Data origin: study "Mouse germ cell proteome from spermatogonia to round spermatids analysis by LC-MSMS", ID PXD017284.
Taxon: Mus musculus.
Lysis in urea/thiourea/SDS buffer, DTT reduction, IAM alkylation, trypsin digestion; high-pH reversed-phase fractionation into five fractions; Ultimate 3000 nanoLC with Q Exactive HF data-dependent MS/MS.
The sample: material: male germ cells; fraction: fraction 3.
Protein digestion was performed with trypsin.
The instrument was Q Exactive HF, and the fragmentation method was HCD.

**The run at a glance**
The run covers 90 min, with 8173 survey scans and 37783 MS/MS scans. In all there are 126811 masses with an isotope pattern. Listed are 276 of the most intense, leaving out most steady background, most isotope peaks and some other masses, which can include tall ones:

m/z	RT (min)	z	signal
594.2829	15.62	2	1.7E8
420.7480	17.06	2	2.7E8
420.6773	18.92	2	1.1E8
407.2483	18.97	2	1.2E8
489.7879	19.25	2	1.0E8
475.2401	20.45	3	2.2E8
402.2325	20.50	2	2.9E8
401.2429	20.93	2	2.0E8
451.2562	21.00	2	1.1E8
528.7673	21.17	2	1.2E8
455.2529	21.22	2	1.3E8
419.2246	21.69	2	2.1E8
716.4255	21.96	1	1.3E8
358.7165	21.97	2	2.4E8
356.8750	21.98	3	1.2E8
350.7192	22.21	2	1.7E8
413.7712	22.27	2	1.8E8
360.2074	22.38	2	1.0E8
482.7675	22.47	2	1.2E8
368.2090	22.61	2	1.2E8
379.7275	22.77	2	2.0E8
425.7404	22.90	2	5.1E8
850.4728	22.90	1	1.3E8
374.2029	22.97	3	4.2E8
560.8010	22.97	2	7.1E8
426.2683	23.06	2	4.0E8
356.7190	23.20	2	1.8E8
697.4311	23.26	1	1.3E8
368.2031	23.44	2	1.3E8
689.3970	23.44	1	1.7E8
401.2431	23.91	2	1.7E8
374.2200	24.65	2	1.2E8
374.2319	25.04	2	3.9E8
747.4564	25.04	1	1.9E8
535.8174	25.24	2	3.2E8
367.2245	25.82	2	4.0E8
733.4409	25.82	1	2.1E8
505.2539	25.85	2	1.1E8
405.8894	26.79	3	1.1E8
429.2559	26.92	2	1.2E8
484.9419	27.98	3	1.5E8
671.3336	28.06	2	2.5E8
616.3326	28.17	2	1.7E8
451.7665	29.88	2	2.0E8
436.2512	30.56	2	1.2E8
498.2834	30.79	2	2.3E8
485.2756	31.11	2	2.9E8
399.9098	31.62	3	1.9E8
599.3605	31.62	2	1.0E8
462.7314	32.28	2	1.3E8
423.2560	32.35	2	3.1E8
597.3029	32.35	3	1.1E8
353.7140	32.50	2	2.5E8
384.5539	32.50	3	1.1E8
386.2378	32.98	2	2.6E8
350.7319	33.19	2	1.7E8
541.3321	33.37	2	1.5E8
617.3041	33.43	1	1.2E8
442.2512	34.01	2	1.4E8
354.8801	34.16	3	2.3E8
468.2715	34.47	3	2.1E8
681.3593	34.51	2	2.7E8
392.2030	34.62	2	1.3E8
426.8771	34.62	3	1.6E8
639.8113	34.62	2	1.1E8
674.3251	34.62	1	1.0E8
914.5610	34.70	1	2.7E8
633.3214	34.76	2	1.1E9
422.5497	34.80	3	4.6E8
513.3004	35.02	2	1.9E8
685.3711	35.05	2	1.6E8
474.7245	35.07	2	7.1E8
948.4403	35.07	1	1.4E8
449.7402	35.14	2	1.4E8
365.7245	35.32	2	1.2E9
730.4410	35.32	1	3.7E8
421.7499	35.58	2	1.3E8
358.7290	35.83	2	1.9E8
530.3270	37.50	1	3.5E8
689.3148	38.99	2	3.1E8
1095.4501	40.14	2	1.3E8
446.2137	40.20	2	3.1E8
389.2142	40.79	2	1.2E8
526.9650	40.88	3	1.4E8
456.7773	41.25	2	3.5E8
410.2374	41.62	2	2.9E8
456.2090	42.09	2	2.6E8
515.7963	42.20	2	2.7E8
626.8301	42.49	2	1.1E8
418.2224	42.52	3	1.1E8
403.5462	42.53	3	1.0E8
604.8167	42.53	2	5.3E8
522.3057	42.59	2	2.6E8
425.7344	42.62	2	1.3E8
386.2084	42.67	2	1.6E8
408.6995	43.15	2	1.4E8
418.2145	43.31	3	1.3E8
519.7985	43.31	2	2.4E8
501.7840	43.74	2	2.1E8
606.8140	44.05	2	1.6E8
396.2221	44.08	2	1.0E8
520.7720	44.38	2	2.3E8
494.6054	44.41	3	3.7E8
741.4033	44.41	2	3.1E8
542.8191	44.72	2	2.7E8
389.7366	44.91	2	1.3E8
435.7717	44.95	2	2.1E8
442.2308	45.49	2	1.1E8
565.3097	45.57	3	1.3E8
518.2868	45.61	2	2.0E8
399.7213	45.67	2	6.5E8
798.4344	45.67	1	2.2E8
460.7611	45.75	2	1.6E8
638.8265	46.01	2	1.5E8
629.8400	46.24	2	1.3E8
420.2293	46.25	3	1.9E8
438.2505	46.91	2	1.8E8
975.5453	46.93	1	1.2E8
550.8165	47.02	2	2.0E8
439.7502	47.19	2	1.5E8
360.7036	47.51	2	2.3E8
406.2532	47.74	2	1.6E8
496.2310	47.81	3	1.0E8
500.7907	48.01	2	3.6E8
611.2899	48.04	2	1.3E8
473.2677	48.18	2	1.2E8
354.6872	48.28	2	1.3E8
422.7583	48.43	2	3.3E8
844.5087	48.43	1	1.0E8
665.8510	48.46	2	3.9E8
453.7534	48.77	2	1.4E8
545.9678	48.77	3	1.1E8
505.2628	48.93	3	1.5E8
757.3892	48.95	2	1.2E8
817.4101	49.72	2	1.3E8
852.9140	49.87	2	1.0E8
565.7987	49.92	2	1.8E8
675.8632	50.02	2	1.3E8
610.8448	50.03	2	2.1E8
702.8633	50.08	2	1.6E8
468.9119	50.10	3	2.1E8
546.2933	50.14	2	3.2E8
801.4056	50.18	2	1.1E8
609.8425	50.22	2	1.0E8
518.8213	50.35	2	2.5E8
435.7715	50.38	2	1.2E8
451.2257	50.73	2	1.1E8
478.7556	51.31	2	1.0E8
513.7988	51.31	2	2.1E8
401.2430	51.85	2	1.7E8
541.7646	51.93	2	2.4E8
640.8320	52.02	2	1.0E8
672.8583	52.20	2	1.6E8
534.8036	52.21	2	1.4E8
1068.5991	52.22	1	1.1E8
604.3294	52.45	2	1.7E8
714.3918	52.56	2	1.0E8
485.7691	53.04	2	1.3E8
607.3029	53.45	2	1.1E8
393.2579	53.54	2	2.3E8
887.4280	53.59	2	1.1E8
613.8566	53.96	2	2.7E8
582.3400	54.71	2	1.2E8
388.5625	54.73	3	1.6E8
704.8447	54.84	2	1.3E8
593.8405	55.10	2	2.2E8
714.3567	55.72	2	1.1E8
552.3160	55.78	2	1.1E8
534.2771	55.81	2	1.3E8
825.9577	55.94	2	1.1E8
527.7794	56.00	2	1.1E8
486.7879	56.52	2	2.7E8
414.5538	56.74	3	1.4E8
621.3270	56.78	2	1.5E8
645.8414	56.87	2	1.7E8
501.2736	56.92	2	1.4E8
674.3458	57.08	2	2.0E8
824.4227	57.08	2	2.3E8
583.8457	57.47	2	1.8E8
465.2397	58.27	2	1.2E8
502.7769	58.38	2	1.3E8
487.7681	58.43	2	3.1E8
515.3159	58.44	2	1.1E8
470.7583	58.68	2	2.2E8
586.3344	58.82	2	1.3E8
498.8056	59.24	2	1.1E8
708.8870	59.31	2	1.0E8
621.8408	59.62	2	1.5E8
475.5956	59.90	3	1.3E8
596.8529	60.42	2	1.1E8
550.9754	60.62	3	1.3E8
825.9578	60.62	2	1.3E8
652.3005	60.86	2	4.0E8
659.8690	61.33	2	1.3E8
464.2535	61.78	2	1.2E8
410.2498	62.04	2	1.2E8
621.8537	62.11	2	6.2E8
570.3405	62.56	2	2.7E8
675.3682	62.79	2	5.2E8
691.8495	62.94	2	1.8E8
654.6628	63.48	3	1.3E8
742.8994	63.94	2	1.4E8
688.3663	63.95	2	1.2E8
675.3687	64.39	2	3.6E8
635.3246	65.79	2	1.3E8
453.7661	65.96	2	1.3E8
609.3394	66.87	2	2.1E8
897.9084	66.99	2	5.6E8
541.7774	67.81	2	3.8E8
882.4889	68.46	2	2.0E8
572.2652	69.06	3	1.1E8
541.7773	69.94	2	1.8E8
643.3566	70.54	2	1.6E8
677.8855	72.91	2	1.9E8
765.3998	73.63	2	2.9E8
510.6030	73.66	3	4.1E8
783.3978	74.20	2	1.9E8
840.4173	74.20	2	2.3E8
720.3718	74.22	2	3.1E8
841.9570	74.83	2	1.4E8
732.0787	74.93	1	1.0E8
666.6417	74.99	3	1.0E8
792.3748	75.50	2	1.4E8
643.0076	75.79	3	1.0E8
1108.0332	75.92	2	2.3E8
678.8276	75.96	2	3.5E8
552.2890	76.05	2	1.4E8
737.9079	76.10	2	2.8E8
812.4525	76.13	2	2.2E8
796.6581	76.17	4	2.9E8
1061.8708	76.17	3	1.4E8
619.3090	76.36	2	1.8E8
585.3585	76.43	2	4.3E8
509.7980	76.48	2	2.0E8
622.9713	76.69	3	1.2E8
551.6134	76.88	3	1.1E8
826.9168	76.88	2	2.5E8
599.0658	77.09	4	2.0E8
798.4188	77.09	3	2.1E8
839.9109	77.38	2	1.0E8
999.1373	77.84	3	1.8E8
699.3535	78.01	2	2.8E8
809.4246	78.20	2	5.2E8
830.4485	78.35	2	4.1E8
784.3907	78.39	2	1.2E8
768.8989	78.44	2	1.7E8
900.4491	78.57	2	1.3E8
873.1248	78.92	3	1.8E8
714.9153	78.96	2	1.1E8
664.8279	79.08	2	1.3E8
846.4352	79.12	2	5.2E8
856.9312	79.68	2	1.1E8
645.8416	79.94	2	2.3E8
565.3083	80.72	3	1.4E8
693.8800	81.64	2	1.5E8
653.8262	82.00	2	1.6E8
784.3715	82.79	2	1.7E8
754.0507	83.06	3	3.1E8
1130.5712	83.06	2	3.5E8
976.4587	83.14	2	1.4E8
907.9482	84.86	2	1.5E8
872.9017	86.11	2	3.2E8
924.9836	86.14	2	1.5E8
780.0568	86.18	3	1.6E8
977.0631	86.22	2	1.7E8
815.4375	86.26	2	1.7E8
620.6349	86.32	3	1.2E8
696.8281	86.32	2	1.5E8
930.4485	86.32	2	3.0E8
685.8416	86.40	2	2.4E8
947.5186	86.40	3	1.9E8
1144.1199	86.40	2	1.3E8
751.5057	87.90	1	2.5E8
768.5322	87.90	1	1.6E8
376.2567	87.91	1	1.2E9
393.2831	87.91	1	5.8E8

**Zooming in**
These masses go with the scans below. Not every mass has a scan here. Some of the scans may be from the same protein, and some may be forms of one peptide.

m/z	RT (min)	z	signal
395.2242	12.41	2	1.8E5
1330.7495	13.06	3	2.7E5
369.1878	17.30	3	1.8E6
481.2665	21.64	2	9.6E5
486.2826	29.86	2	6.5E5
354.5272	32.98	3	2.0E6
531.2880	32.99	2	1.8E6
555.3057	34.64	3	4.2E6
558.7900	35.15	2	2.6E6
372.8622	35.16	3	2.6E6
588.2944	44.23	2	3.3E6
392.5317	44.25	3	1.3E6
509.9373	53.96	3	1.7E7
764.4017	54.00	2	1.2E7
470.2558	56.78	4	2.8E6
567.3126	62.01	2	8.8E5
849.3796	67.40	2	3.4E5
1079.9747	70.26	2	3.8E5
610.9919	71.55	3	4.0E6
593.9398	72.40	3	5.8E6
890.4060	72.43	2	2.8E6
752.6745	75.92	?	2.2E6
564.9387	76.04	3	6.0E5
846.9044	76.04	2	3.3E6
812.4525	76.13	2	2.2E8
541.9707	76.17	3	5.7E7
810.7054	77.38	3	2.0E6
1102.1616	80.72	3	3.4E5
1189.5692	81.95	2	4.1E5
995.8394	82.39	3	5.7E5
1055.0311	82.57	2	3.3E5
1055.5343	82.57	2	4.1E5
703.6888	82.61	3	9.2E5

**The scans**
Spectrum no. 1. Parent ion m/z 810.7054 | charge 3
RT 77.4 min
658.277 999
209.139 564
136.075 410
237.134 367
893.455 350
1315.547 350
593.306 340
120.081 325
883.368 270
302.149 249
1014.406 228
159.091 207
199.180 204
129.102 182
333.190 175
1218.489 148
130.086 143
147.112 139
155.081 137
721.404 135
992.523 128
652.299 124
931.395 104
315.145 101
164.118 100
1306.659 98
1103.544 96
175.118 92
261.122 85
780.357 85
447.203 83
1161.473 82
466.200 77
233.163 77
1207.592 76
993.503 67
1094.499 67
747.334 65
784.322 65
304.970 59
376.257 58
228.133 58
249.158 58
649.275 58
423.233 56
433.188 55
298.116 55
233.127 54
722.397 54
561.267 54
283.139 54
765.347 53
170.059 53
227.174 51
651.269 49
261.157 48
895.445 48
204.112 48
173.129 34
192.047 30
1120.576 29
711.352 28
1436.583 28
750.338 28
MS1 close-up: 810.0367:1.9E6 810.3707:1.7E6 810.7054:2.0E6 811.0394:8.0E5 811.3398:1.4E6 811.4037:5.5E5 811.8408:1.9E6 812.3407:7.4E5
Matches:
1) HVTEDCVFIYCQVGDKPYWK, probability 99%
Fragment assignments:
mz,ion
209.139,a2
136.075,imm Y
237.134,b2
893.455,y7
593.306,y4
120.081,imm F
159.091,imm W
129.102,y1-H2O
333.190,y2
130.086,y1-NH3
147.112,y1
721.404,y5
992.523,y8
931.395,b8
1103.544,y9-NH3
261.122,int PY
447.203,int PYW
466.200,b8 2+
233.163,int FI-CO
784.322,b7
228.133,int QV
233.127,int PY-CO
261.157,int FI
1120.576,y9

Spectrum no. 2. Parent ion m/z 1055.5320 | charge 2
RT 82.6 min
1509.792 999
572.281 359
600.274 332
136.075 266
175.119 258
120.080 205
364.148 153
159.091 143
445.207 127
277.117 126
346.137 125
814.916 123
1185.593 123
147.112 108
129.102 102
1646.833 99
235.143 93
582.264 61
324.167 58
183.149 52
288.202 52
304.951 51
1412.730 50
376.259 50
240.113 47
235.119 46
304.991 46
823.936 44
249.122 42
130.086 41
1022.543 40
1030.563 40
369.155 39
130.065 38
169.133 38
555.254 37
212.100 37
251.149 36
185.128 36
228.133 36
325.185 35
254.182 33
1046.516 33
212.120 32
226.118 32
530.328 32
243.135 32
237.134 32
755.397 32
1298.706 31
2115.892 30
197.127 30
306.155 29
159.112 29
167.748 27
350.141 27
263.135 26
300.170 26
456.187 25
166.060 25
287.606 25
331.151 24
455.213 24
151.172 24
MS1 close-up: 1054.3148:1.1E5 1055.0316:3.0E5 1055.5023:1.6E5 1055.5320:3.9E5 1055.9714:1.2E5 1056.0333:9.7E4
Matches:
1) FESVHPNIYSIYELLER via the M+1 peak, probability 98%
Fragment assignments:
mz,ion
1509.792,y12
572.281,a5
600.274,b5
136.075,imm Y
175.119,y1
120.080,imm F
364.148,b3
445.207,b4-H2O
277.117,b2
346.137,b3-H2O
814.916,y13-H2O 2+
1185.593,y9
1646.833,y13
582.264,b5-H2O
324.167,int SVH
1412.730,y11
235.119,int HP
823.936,y13 2+
249.122,a2
1022.543,y8
212.100,int PN
228.133,int NI
325.185,int PNI
1046.516,precursor-NH3 2+
530.328,y4
237.134,int VH
755.397,y12 2+
1298.706,y10
306.155,int SVH-H2O

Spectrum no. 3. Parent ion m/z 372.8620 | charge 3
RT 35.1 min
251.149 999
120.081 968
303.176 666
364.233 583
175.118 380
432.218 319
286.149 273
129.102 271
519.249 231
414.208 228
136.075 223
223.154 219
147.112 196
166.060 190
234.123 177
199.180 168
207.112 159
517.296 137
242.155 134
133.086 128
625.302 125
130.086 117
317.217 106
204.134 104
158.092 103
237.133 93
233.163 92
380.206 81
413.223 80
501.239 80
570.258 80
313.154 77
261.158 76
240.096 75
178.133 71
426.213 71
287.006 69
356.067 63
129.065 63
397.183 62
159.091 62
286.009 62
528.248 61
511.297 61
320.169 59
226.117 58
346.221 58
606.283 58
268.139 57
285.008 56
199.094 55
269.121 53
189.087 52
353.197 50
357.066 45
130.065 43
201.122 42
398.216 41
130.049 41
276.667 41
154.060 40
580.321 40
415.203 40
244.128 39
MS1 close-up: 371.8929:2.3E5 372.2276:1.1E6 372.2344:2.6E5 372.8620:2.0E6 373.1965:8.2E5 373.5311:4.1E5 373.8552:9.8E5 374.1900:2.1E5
Matches:
1) LHLFSSEQR, probability 99%
Fragment assignments:
mz,ion
251.149,b2
120.081,imm F
303.176,y2
364.233,b3
175.118,y1
432.218,y3
286.149,y2-NH3
519.249,y4
414.208,y3-H2O
223.154,a2
158.092,y1-NH3
233.163,int LF-CO
501.239,y4-H2O
261.158,int LF
511.297,b4
346.221,b3-H2O
606.283,y5
398.216,int HLF
580.321,b5-H2O

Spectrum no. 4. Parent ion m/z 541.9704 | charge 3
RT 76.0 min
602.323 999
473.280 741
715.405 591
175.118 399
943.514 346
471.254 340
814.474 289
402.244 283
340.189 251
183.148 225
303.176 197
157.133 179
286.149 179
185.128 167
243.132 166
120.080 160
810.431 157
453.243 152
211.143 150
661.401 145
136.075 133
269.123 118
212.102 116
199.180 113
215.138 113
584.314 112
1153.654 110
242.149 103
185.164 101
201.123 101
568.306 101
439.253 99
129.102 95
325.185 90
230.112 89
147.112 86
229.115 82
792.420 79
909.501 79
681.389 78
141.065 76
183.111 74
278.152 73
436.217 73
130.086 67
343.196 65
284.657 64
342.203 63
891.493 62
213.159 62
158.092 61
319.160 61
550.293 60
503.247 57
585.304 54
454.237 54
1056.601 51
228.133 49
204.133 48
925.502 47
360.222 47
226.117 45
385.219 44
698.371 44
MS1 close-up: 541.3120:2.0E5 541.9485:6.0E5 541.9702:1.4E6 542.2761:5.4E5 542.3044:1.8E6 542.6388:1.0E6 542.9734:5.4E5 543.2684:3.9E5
Matches:
1) LAGTQPLEVLEAVQR, probability 99%
Fragment assignments:
mz,ion
602.323,y5
473.280,y4
715.405,y6
175.118,y1
943.514,y8
471.254,b5
814.474,y7
402.244,y3
183.148,int PL-CO
303.176,y2
157.133,a2
286.149,y2-NH3
185.128,b2
243.132,int LE
810.431,b8
453.243,b5-H2O
211.143,int PL
212.102,int TQ-H2O
215.138,int LE-CO
584.314,y5-H2O
1153.654,y10
242.149,b3
185.164,int VL-CO
201.123,int EV-CO
568.306,b6
439.253,int PLEV
325.185,b4-H2O
230.112,int TQ
229.115,int EV
792.420,b8-H2O
909.501,b9
681.389,b7
343.196,b4
342.203,int LEV
891.493,b9-H2O
213.159,int VL
158.092,y1-NH3
550.293,b6-H2O
1056.601,y9
228.133,int VQ
925.502,y8-H2O
226.117,int QP
385.219,y3-NH3

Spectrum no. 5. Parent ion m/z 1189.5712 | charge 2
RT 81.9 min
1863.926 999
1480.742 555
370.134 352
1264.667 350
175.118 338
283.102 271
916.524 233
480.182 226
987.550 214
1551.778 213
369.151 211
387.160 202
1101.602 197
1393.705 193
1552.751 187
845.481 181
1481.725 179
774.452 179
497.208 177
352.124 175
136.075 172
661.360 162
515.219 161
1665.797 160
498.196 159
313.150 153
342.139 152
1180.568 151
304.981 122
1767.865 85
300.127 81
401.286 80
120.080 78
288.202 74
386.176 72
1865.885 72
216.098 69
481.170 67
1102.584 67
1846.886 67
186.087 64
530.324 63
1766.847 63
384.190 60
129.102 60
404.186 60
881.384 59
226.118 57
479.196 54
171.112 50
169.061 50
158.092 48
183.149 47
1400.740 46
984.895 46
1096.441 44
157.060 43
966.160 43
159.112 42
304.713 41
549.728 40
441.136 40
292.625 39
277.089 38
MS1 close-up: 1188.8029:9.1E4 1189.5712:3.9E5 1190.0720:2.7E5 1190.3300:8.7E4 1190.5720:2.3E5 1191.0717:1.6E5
Matches:
1) QGNSQPTNASEYNAAALMELLR, probability 99%
Fragment assignments:
mz,ion
1863.926,y17
1480.742,y13
370.134,b4-NH3
1264.667,y11
175.118,y1
283.102,b3-NH3
916.524,y8
987.550,y9
1551.778,y14
369.151,b4-H2O
387.160,b4
1101.602,y10
1393.705,y12
845.481,y7
774.452,y6
497.208,b5-H2O
136.075,imm Y
661.360,y5
515.219,b5
1665.797,y15
498.196,b5-NH3
313.150,int SQP
1180.568,precursor-H2O 2+
1767.865,y16 isotope
300.127,b3
401.286,y3
288.202,y2
216.098,int SQ
1846.886,y17-NH3
186.087,b2
530.324,y4
1766.847,y16
226.118,int QP
169.061,b2-NH3
158.092,a2

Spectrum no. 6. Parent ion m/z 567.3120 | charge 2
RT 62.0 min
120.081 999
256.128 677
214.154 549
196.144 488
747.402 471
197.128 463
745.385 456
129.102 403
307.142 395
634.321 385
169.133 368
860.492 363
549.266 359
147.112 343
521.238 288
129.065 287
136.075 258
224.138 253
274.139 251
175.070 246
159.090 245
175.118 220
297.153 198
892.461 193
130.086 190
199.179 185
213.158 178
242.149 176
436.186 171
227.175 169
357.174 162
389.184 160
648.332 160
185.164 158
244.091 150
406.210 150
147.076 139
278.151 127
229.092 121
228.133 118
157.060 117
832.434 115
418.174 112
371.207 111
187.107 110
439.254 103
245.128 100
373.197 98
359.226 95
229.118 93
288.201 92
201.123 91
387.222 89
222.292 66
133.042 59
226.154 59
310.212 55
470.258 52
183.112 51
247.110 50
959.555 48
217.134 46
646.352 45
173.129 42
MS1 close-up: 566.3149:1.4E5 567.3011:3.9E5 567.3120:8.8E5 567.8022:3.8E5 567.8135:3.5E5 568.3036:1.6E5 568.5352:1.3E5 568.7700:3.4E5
Matches:
1) SSVLLLDQMK, probability 99%
Fragment assignments:
mz,ion
256.128,b3-H2O
747.402,y6
129.102,y1-H2O
634.321,y5
860.492,y7
147.112,y1
521.238,y4
274.139,b3
175.070,b2
130.086,y1-NH3
357.174,int LDQ
389.184,y3-NH3
406.210,y3
147.076,a2
278.151,y2
157.060,b2-H2O
359.226,a4
387.222,b4
470.258,int LLDQ
959.555,y8
Likely co-fragmented peptide: QIFPVLEC[Carbamidomethyl]K/2 at m/z 567.30, with b2 242.149, y2 307.142, y3 436.186, y4 549.266, y5 648.332, y6 745.385, y7 892.461

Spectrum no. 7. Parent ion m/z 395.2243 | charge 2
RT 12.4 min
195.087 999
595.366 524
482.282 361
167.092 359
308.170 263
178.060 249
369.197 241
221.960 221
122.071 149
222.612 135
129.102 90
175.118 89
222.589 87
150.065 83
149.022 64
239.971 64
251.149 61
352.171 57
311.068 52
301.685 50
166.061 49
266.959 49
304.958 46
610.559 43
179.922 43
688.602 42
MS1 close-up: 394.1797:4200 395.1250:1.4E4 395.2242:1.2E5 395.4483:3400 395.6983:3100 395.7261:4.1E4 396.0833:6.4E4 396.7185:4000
Matches:
1) GHLLHGR, probability 98%
Fragment assignments:
mz,ion
195.087,b2
595.366,y5
482.282,y4
167.092,a2
308.170,b3
369.197,y3
175.118,y1
251.149,int HL
352.171,y3-NH3

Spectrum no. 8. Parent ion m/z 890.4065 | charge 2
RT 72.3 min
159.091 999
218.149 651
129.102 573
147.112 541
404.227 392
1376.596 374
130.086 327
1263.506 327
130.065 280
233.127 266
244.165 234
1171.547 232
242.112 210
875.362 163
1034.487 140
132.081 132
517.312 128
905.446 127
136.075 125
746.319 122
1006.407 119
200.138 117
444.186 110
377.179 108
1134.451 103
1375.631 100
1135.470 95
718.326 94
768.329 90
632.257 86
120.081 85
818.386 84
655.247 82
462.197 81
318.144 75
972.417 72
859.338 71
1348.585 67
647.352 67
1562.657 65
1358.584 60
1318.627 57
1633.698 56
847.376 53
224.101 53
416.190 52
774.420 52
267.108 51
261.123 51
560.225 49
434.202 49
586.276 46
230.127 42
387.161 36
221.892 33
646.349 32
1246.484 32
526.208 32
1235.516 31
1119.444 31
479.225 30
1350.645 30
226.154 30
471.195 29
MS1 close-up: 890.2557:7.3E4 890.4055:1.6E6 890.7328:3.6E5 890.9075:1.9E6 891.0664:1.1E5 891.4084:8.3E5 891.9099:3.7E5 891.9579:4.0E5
Matches:
1) SGPYGFHEMQELWAK, probability 99%
Fragment assignments:
mz,ion
159.091,imm W
218.149,y2
129.102,y1-H2O
147.112,y1
404.227,y3
1376.596,b12
130.086,y1-NH3
1263.506,b11
233.127,int PY-CO
1171.547,y9
242.112,b3
875.362,b8
1034.487,y8
517.312,y4
905.446,y7
136.075,imm Y
746.319,b7
1006.407,b9
200.138,y2-H2O
444.186,b5-H2O
1134.451,b10
1375.631,y11
718.326,a7
632.257,b11 2+
120.081,imm F
818.386,y13 2+
462.197,b5
318.144,int GPY
1348.585,a12
1562.657,b13
1358.584,b12-H2O
1318.627,y10
1633.698,b14
224.101,b3-H2O
774.420,y6
267.108,int HE
261.123,int PY
434.202,a5
586.276,y9 2+
387.161,b4-H2O
646.349,y5
1246.484,b11-NH3
526.208,int HEMQ
1235.516,a11
471.195,int GFHE

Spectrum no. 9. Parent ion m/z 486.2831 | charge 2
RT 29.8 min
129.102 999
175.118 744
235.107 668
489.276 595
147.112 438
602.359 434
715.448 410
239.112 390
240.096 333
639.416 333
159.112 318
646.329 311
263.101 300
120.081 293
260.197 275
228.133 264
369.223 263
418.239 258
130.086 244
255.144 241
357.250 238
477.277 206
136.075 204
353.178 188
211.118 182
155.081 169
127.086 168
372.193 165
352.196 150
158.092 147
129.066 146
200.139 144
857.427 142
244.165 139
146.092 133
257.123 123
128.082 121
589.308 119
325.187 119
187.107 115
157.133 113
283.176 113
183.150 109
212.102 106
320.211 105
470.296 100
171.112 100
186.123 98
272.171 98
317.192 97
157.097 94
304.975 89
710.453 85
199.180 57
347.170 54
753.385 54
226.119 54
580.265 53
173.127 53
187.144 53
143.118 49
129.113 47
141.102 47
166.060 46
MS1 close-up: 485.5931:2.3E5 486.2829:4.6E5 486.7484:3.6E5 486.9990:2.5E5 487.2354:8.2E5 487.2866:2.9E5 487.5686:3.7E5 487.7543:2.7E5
Matches:
1) QQLLATAAR, probability 99%
Fragment assignments:
mz,ion
175.118,y1
489.276,y5
602.359,y6
715.448,y7
239.112,b2-H2O
240.096,b2-NH3
418.239,y4
477.277,precursor-H2O 2+
353.178,b3-NH3
352.196,b3-H2O
158.092,y1-NH3
257.123,b2
317.192,y3
129.113,imm R

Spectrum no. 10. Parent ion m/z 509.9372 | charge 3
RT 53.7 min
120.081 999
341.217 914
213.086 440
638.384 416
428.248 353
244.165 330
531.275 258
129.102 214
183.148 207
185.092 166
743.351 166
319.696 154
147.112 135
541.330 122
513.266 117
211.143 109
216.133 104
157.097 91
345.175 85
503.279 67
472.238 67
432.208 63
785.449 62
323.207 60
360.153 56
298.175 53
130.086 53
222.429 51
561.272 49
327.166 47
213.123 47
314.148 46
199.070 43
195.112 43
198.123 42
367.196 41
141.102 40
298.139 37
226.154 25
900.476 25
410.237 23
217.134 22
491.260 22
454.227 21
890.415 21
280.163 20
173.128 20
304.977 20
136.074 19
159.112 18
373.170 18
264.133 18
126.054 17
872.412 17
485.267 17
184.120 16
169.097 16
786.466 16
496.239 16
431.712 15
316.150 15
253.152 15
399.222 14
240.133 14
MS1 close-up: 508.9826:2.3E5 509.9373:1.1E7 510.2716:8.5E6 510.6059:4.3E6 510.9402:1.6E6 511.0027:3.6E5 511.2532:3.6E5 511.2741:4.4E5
Matches:
1) SKESVPDFPLSPPK, probability 99%
Fragment assignments:
mz,ion
120.081,imm F
341.217,y3
213.086,int PD
638.384,y6
428.248,y4
244.165,y2
531.275,b5
129.102,y1-H2O
183.148,int PL-CO
185.092,int SP
743.351,b7
319.696,y6 2+
147.112,y1
541.330,y5
513.266,b5-H2O
211.143,int PL
216.133,b2
157.097,int SP-CO
345.175,b3
503.279,a5
432.208,b4
785.449,y7
323.207,y3-H2O
360.153,int PDF
298.175,int PLS
130.086,y1-NH3
327.166,b3-H2O
195.112,int PP
198.123,b2-H2O
298.139,int ESV-H2O
226.154,y2-H2O
900.476,y8
410.237,y4-H2O
890.415,b8
280.163,int PLS-H2O
872.412,b8-H2O
316.150,int ESV

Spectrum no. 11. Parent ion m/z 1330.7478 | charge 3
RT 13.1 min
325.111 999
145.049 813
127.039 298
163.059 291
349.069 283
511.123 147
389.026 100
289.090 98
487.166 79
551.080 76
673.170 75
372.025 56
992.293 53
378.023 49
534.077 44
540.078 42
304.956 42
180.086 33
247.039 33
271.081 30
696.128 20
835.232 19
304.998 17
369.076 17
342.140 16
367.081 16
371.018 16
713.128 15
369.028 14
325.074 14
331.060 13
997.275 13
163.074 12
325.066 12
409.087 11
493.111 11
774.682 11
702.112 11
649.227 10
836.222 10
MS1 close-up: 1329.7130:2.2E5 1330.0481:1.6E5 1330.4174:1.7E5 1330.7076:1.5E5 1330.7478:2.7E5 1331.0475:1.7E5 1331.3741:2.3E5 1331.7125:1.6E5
Matches: unassigned

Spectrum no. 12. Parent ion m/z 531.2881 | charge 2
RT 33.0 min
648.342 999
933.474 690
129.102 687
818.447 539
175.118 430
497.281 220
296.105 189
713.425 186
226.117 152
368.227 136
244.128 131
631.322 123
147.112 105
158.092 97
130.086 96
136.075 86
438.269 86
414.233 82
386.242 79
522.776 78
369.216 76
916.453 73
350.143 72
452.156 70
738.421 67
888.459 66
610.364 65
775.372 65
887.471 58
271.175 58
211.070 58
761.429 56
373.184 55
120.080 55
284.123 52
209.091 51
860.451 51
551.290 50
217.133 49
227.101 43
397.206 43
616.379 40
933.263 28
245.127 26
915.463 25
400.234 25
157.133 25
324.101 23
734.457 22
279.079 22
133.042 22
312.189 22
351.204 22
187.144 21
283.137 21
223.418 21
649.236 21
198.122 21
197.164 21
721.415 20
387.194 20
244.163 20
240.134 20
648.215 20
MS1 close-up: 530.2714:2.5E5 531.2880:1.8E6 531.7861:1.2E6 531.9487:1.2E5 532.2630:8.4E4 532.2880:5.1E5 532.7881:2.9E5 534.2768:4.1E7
Matches:
1) KN[Deamidated]GIPFQTR, probability 99%
Fragment assignments:
mz,ion
648.342,y5
933.474,y8
818.447,y7
175.118,y1
226.117,b2-H2O
244.128,b2
631.322,y5-NH3
158.092,y1-NH3
414.233,b4
522.776,precursor-NH3 2+
916.453,y8-NH3
761.429,y6
373.184,int PFQ
120.080,imm F
284.123,b3-NH3
551.290,y4
217.133,int PF-CO
227.101,b2-NH3
397.206,b4-NH3
245.127,int PF
915.463,y8-H2O
283.137,b3-H2O
387.194,y3-NH3

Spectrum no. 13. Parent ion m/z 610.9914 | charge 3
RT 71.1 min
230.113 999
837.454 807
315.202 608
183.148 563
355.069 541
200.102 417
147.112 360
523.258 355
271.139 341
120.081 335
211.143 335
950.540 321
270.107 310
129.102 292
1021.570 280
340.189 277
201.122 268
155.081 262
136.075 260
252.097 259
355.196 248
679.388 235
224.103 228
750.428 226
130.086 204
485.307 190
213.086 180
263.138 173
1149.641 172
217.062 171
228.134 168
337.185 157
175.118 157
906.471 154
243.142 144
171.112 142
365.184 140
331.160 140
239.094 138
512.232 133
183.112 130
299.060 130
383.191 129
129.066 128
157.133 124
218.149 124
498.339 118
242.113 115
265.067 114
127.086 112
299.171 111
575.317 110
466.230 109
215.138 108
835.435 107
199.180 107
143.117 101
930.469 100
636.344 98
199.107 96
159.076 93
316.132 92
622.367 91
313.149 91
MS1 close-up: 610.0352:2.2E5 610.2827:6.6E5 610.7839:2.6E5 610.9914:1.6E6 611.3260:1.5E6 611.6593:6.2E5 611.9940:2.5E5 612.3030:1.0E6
Matches: unassigned

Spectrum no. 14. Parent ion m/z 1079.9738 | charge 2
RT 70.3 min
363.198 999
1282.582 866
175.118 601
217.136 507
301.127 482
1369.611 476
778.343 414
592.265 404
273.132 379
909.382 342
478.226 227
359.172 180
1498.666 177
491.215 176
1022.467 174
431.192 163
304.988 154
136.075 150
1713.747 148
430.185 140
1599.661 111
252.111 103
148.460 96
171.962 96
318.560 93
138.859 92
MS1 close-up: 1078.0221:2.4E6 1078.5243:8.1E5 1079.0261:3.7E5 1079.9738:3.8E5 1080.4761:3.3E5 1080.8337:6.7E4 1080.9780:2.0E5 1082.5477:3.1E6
Matches:
1) MLNSNTESPYLMWNN[Deamidated]STR, probability 98%
Fragment assignments:
mz,ion
363.198,y3
1282.582,y10
175.118,y1
217.136,a2
301.127,int WN
1369.611,y11
778.343,y6
592.265,y5
273.132,int WN-CO
909.382,y7
478.226,y4
359.172,b3
1498.666,y12
1022.467,y8
136.075,imm Y
1713.747,y14

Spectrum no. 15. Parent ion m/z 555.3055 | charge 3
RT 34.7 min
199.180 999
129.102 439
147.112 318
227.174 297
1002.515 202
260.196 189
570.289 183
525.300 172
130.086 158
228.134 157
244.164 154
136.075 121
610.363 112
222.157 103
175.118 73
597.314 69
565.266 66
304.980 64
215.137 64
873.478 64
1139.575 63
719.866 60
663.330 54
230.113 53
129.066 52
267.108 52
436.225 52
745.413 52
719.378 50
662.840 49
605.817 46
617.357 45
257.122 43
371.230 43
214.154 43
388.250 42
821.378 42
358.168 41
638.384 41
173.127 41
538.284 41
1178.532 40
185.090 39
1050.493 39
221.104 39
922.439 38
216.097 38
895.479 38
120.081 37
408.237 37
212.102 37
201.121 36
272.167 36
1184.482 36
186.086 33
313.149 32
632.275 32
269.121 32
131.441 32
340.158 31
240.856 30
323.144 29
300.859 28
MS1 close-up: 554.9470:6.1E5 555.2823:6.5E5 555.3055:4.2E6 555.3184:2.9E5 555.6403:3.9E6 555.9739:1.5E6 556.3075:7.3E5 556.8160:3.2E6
Matches:
1) LLINAHEQQTQQLK, probability 99%
Fragment assignments:
mz,ion
199.180,a2
129.102,y1-H2O
147.112,y1
227.174,b2
1002.515,y8
260.196,y2
570.289,y9 2+
130.086,y1-NH3
228.134,int IN
873.478,y7
1139.575,y9
230.113,int QT
267.108,int HE
436.225,int INAH
745.413,y6
719.378,y12 2+
662.840,y11 2+
605.817,y10 2+
617.357,y5
257.122,int QQ
371.230,y3-NH3
388.250,y3
358.168,int QQT
212.102,int QT-H2O
186.086,int NA
340.158,int QQT-H2O
323.144,int NAH

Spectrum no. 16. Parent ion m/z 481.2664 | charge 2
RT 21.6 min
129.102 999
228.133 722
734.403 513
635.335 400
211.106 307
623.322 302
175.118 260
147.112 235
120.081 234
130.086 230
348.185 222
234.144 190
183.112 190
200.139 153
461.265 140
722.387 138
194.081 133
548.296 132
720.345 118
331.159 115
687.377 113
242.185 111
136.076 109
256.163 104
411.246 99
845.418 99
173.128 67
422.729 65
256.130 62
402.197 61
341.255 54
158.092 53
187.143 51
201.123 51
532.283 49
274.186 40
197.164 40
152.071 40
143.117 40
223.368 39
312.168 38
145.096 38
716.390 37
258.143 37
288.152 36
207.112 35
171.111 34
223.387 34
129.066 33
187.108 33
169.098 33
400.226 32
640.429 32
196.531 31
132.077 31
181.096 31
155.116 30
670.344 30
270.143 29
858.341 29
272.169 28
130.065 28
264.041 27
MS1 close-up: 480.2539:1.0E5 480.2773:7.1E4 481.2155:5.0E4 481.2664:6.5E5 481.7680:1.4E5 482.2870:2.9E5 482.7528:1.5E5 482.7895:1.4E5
Matches:
1) VQVSSLNSK, probability 99%
Fragment assignments:
mz,ion
129.102,y1-H2O
228.133,b2
734.403,y7
635.335,y6
211.106,b2-NH3
147.112,y1
130.086,y1-NH3
348.185,y3
234.144,y2
183.112,int SL-H2O
200.139,a2
461.265,y4
548.296,y5
331.159,y3-NH3
845.418,y8-NH3
173.128,int SL-CO
422.729,y8-H2O 2+
402.197,int QVSS
201.123,int SL
716.390,y7-H2O
288.152,int SSL
187.108,int VS
169.098,int VS-H2O
270.143,int SSL-H2O

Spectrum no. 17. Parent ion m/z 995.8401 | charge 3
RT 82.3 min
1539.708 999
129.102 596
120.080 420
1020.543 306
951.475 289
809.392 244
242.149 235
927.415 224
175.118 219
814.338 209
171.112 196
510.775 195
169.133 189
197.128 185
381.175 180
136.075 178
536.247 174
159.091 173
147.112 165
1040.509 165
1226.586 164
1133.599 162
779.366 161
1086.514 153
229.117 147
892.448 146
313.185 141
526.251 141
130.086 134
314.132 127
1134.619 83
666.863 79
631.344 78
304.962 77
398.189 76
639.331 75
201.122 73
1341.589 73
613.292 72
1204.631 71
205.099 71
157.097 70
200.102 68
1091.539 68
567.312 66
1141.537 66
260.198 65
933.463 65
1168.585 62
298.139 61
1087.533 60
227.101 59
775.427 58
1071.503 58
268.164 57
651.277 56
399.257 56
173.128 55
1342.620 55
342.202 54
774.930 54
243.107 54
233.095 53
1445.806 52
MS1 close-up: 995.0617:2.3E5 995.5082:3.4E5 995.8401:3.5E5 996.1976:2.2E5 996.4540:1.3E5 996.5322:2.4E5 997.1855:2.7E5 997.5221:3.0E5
Matches:
1) KIPPAN[Deamidated]GQAAAIQALPTDWLIYDEMTR via the M+1 peak, probability 85%
2) KIPPANGQ[Deamidated]AAAIQALPTDWLIYDEMTR via the M+1 peak, probability 5%
Fragment assignments under the best match:
mz,ion
1539.708,y12
1020.543,b11
927.415,y7
175.118,y1
814.338,y6
510.775,b11 2+
381.175,int PPAN[Deamidated]
136.075,imm Y
536.247,y4
159.091,imm W
1040.509,y8
1226.586,y9
313.185,int AIQ
314.132,int PTD
666.863,b14 2+
631.344,b13 2+
613.292,int PTDWL
567.312,b12 2+
651.277,y5
1445.806,b15

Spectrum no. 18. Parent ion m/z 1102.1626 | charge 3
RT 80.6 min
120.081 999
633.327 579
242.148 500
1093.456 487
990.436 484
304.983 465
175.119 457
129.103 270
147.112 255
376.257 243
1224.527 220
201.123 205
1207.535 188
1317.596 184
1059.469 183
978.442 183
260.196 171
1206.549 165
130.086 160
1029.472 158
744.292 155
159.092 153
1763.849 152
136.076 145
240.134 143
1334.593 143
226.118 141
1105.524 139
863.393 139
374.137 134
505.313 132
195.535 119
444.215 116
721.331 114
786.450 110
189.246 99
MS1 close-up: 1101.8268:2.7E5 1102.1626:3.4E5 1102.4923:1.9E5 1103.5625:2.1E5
Matches:
1) HGFETGDFVSFSEVQGMIQLN[Deamidated]GC[Carbamidomethyl]QPM[Oxidation]EIK via the M+2 peak, probability 90%
Fragment assignments:
mz,ion
120.081,imm F
633.327,y5
242.148,int IQ
1093.456,y9
990.436,b9
129.103,y1-H2O
147.112,y1
1224.527,b11
1317.596,y11-NH3
1059.469,b10-H2O
978.442,y8
260.196,y2
1206.549,y10
130.086,y1-NH3
1029.472,y9-CH4SO
744.292,b7
1334.593,y11
226.118,int QP
1105.524,b20 2+
374.137,int PM[Oxidation]E

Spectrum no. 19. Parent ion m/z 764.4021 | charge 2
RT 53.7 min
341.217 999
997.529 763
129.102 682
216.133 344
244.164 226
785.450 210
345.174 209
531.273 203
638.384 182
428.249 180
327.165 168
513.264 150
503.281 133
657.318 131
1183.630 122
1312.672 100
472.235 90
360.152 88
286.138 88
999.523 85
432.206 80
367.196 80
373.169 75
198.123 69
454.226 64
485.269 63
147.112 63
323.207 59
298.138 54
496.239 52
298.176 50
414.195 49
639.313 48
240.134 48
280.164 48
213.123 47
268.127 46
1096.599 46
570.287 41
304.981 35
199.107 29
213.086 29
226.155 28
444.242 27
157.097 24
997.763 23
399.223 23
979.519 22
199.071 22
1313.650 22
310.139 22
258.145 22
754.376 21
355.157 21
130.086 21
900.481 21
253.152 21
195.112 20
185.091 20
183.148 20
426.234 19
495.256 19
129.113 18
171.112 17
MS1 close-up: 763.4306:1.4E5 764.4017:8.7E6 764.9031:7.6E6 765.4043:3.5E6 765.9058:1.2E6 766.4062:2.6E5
Same neutral mass as scan 10, in a different charge state and at about the same time. The peaks in common include scan 10's b5, y1, y2, y3, y4, y6, y7 and y8.
Matches:
1) SKESVPDFPLSPPK, probability 99%
Fragment assignments:
mz,ion
341.217,y3
997.529,y9
129.102,y1-H2O
216.133,b2
244.164,y2
785.450,y7
345.174,b3
531.273,b5
638.384,y6
428.249,y4
327.165,b3-H2O
513.264,b5-H2O
503.281,a5
657.318,int PDFPLS
1183.630,y11
1312.672,y12
360.152,int PDF
432.206,b4
198.123,b2-H2O
147.112,y1
323.207,y3-H2O
298.176,int PLS
414.195,b4-H2O
240.134,int KE-H2O
280.164,int PLS-H2O
1096.599,y10
570.287,int PDFPL
199.107,b2-NH3
213.086,int PD
226.155,y2-H2O
444.242,int KESV
157.097,int SP-CO
979.519,y9-H2O
258.145,int KE
130.086,y1-NH3
900.481,y8
195.112,int PP
185.091,int SP

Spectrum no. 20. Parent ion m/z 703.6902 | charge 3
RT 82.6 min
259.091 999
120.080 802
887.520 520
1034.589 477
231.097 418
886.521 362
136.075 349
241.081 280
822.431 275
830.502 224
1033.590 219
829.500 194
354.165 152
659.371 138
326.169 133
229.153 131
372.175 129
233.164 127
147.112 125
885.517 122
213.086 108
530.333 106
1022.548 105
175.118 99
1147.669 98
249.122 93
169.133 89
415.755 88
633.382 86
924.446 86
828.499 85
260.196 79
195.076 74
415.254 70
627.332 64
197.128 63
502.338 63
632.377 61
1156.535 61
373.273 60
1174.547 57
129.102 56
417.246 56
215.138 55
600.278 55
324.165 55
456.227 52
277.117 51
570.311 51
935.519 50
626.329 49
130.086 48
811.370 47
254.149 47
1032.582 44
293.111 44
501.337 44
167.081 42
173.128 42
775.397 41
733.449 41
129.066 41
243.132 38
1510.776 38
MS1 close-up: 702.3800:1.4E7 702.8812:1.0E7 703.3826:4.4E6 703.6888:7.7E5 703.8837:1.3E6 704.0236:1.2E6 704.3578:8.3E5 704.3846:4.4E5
Matches:
1) FESVHPNIYSIYELLER, probability 99%
Fragment assignments:
mz,ion
120.080,imm F
136.075,imm Y
822.431,y6
659.371,y5
530.333,y4
1022.548,y8
175.118,y1
249.122,a2
924.446,b8
1156.535,b10-H2O
1174.547,b10
417.246,y3
600.278,b5
324.165,int SVH
277.117,b2
935.519,y7
811.370,b7

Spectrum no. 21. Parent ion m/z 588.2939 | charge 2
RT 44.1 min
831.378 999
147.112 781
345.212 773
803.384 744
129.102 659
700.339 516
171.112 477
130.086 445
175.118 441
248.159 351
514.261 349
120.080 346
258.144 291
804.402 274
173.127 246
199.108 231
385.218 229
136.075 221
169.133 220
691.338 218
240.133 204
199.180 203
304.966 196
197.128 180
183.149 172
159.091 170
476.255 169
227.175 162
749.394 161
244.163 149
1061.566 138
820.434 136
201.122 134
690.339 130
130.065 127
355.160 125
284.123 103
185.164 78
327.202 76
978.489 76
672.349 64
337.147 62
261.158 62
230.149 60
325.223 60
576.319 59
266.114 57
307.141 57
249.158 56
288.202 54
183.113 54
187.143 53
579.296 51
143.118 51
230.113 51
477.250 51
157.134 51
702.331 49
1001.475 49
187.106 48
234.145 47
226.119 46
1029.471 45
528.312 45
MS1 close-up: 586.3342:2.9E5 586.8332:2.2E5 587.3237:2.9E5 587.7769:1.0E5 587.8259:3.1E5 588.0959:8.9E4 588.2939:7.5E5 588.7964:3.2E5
Matches:
1) RLDEWMPTK, probability 99%
Fragment assignments:
mz,ion
831.378,b6
147.112,y1
345.212,y3
803.384,a6
129.102,y1-H2O
700.339,b5
130.086,y1-NH3
248.159,y2
514.261,b4
385.218,b3
159.091,imm W
476.255,y4
327.202,y3-H2O
672.349,a5
230.149,y2-H2O
579.296,precursor-H2O 2+
1001.475,y8-H2O
1029.471,b8

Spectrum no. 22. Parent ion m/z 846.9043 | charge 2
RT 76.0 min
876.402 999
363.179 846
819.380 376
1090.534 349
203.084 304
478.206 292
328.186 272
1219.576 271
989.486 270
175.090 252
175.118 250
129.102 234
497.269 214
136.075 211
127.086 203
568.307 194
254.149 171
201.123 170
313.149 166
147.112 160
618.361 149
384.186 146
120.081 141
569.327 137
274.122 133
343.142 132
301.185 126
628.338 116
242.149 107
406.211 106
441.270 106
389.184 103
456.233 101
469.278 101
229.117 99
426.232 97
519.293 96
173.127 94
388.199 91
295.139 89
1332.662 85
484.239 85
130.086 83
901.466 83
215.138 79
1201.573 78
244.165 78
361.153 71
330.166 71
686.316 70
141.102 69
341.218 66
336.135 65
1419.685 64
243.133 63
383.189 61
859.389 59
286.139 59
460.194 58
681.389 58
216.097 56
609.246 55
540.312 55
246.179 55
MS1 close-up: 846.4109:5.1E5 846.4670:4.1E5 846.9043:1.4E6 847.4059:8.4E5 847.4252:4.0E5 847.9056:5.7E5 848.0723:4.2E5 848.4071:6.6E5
Matches:
1) AMASLETIGPLMN[Deamidated]GMR, probability 99%
Fragment assignments:
mz,ion
876.402,y8
363.179,y3
819.380,y7
1090.534,y10
203.084,b2
478.206,y4
1219.576,y11
989.486,y9
175.090,a2
175.118,y1
201.123,int SL
274.122,b3
343.142,b4-H2O
173.127,int SL-CO
1332.662,y12
215.138,int TI
1201.573,y11-H2O
361.153,b4
330.166,int SLE
686.316,b7-H2O
1419.685,y13
243.133,int LE
460.194,y4-H2O
609.246,y5

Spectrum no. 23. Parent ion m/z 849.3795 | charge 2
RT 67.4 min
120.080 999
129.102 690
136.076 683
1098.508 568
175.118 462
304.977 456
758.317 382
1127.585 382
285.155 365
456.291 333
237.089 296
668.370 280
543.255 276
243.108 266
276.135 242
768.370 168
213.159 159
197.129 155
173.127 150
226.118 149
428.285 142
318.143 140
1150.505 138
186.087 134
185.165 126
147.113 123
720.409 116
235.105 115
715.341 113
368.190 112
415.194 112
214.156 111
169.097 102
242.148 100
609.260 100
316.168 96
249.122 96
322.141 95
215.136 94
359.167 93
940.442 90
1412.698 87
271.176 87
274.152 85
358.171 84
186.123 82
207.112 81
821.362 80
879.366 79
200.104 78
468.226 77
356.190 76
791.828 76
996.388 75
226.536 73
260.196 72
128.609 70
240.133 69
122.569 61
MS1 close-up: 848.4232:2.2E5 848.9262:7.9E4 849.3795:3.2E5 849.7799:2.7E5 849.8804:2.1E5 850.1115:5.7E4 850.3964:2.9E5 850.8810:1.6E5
Matches: unassigned

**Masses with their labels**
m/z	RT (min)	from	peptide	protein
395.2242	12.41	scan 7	GHLLHGR	Asah1
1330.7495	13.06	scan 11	unlabelled	-
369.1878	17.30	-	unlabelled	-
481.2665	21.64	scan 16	VQVSSLNSK	Recql5
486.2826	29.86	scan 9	QQLLATAAR	Recql5
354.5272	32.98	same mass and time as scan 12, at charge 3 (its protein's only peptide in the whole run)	KN[Deamidated]GIPFQTR	Gstt2 (rests on one peptide)
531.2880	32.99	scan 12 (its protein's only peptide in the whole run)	KN[Deamidated]GIPFQTR	Gstt2 (rests on one peptide)
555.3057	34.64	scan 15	LLINAHEQQTQQLK	Plcb4
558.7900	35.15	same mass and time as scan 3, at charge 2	LHLFSSEQR	Dnajc13
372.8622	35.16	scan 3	LHLFSSEQR	Dnajc13
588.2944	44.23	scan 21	RLDEWMPTK	Mrpl39
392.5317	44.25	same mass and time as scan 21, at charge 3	RLDEWMPTK	Mrpl39
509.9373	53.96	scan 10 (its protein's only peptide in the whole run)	SKESVPDFPLSPPK	Stmn1 (rests on one peptide)
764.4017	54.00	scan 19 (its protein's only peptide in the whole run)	SKESVPDFPLSPPK	Stmn1 (rests on one peptide)
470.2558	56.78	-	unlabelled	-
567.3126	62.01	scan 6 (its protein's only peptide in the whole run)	SSVLLLDQMK	Gramd1b (rests on one peptide)
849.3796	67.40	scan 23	unlabelled	-
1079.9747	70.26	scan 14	MLNSNTESPYLMWNN[Deamidated]STR	Dnajc13
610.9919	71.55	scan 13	unlabelled	-
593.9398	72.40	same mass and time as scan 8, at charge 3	SGPYGFHEMQELWAK	Dnajc13
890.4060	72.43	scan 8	SGPYGFHEMQELWAK	Dnajc13
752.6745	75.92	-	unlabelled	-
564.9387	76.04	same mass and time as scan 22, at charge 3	AMASLETIGPLMN[Deamidated]GMR	Dnajc13
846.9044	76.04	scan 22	AMASLETIGPLMN[Deamidated]GMR	Dnajc13
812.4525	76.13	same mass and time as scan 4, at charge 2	LAGTQPLEVLEAVQR	Uba1
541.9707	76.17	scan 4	LAGTQPLEVLEAVQR	Uba1
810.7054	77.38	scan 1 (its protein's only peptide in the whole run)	HVTEDCVFIYCQVGDKPYWK	Txndc17 (rests on one peptide)
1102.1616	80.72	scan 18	HGFETGDFVSFSEVQGMIQLN[Deamidated]GC[Carbamidomethyl]QPM[Oxidation]EIK via the M+2 peak	Uba1
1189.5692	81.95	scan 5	QGNSQPTNASEYNAAALMELLR	Amot
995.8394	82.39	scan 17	KIPPAN[Deamidated]GQAAAIQALPTDWLIYDEMTR via the M+1 peak	Ythdc2
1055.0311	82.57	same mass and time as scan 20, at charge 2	FESVHPNIYSIYELLER	Agap1
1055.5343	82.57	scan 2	FESVHPNIYSIYELLER via the M+1 peak	Agap1
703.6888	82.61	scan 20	FESVHPNIYSIYELLER	Agap1

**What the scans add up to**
- Scans 3, 8, 14 and 22: 4 peptides of DnaJ heat shock protein family (Hsp40) member C13 (Dnajc13, D4AFX7). These scans cover residues 179-187, 991-1005, 1637-1654 and 2090-2105 of its 2248 residues.
- Scans 4 and 18: 2 peptides of Ubiquitin-like modifier-activating enzyme 1 (Uba1, Q02053). These scans cover residues 240-268 and 679-693 of its 1058 residues.
- Scans 9 and 16: 2 peptides of ATP-dependent DNA helicase Q5 (Recql5, Q8VID5). These scans cover residues 95-103 and 749-757 of its 982 residues.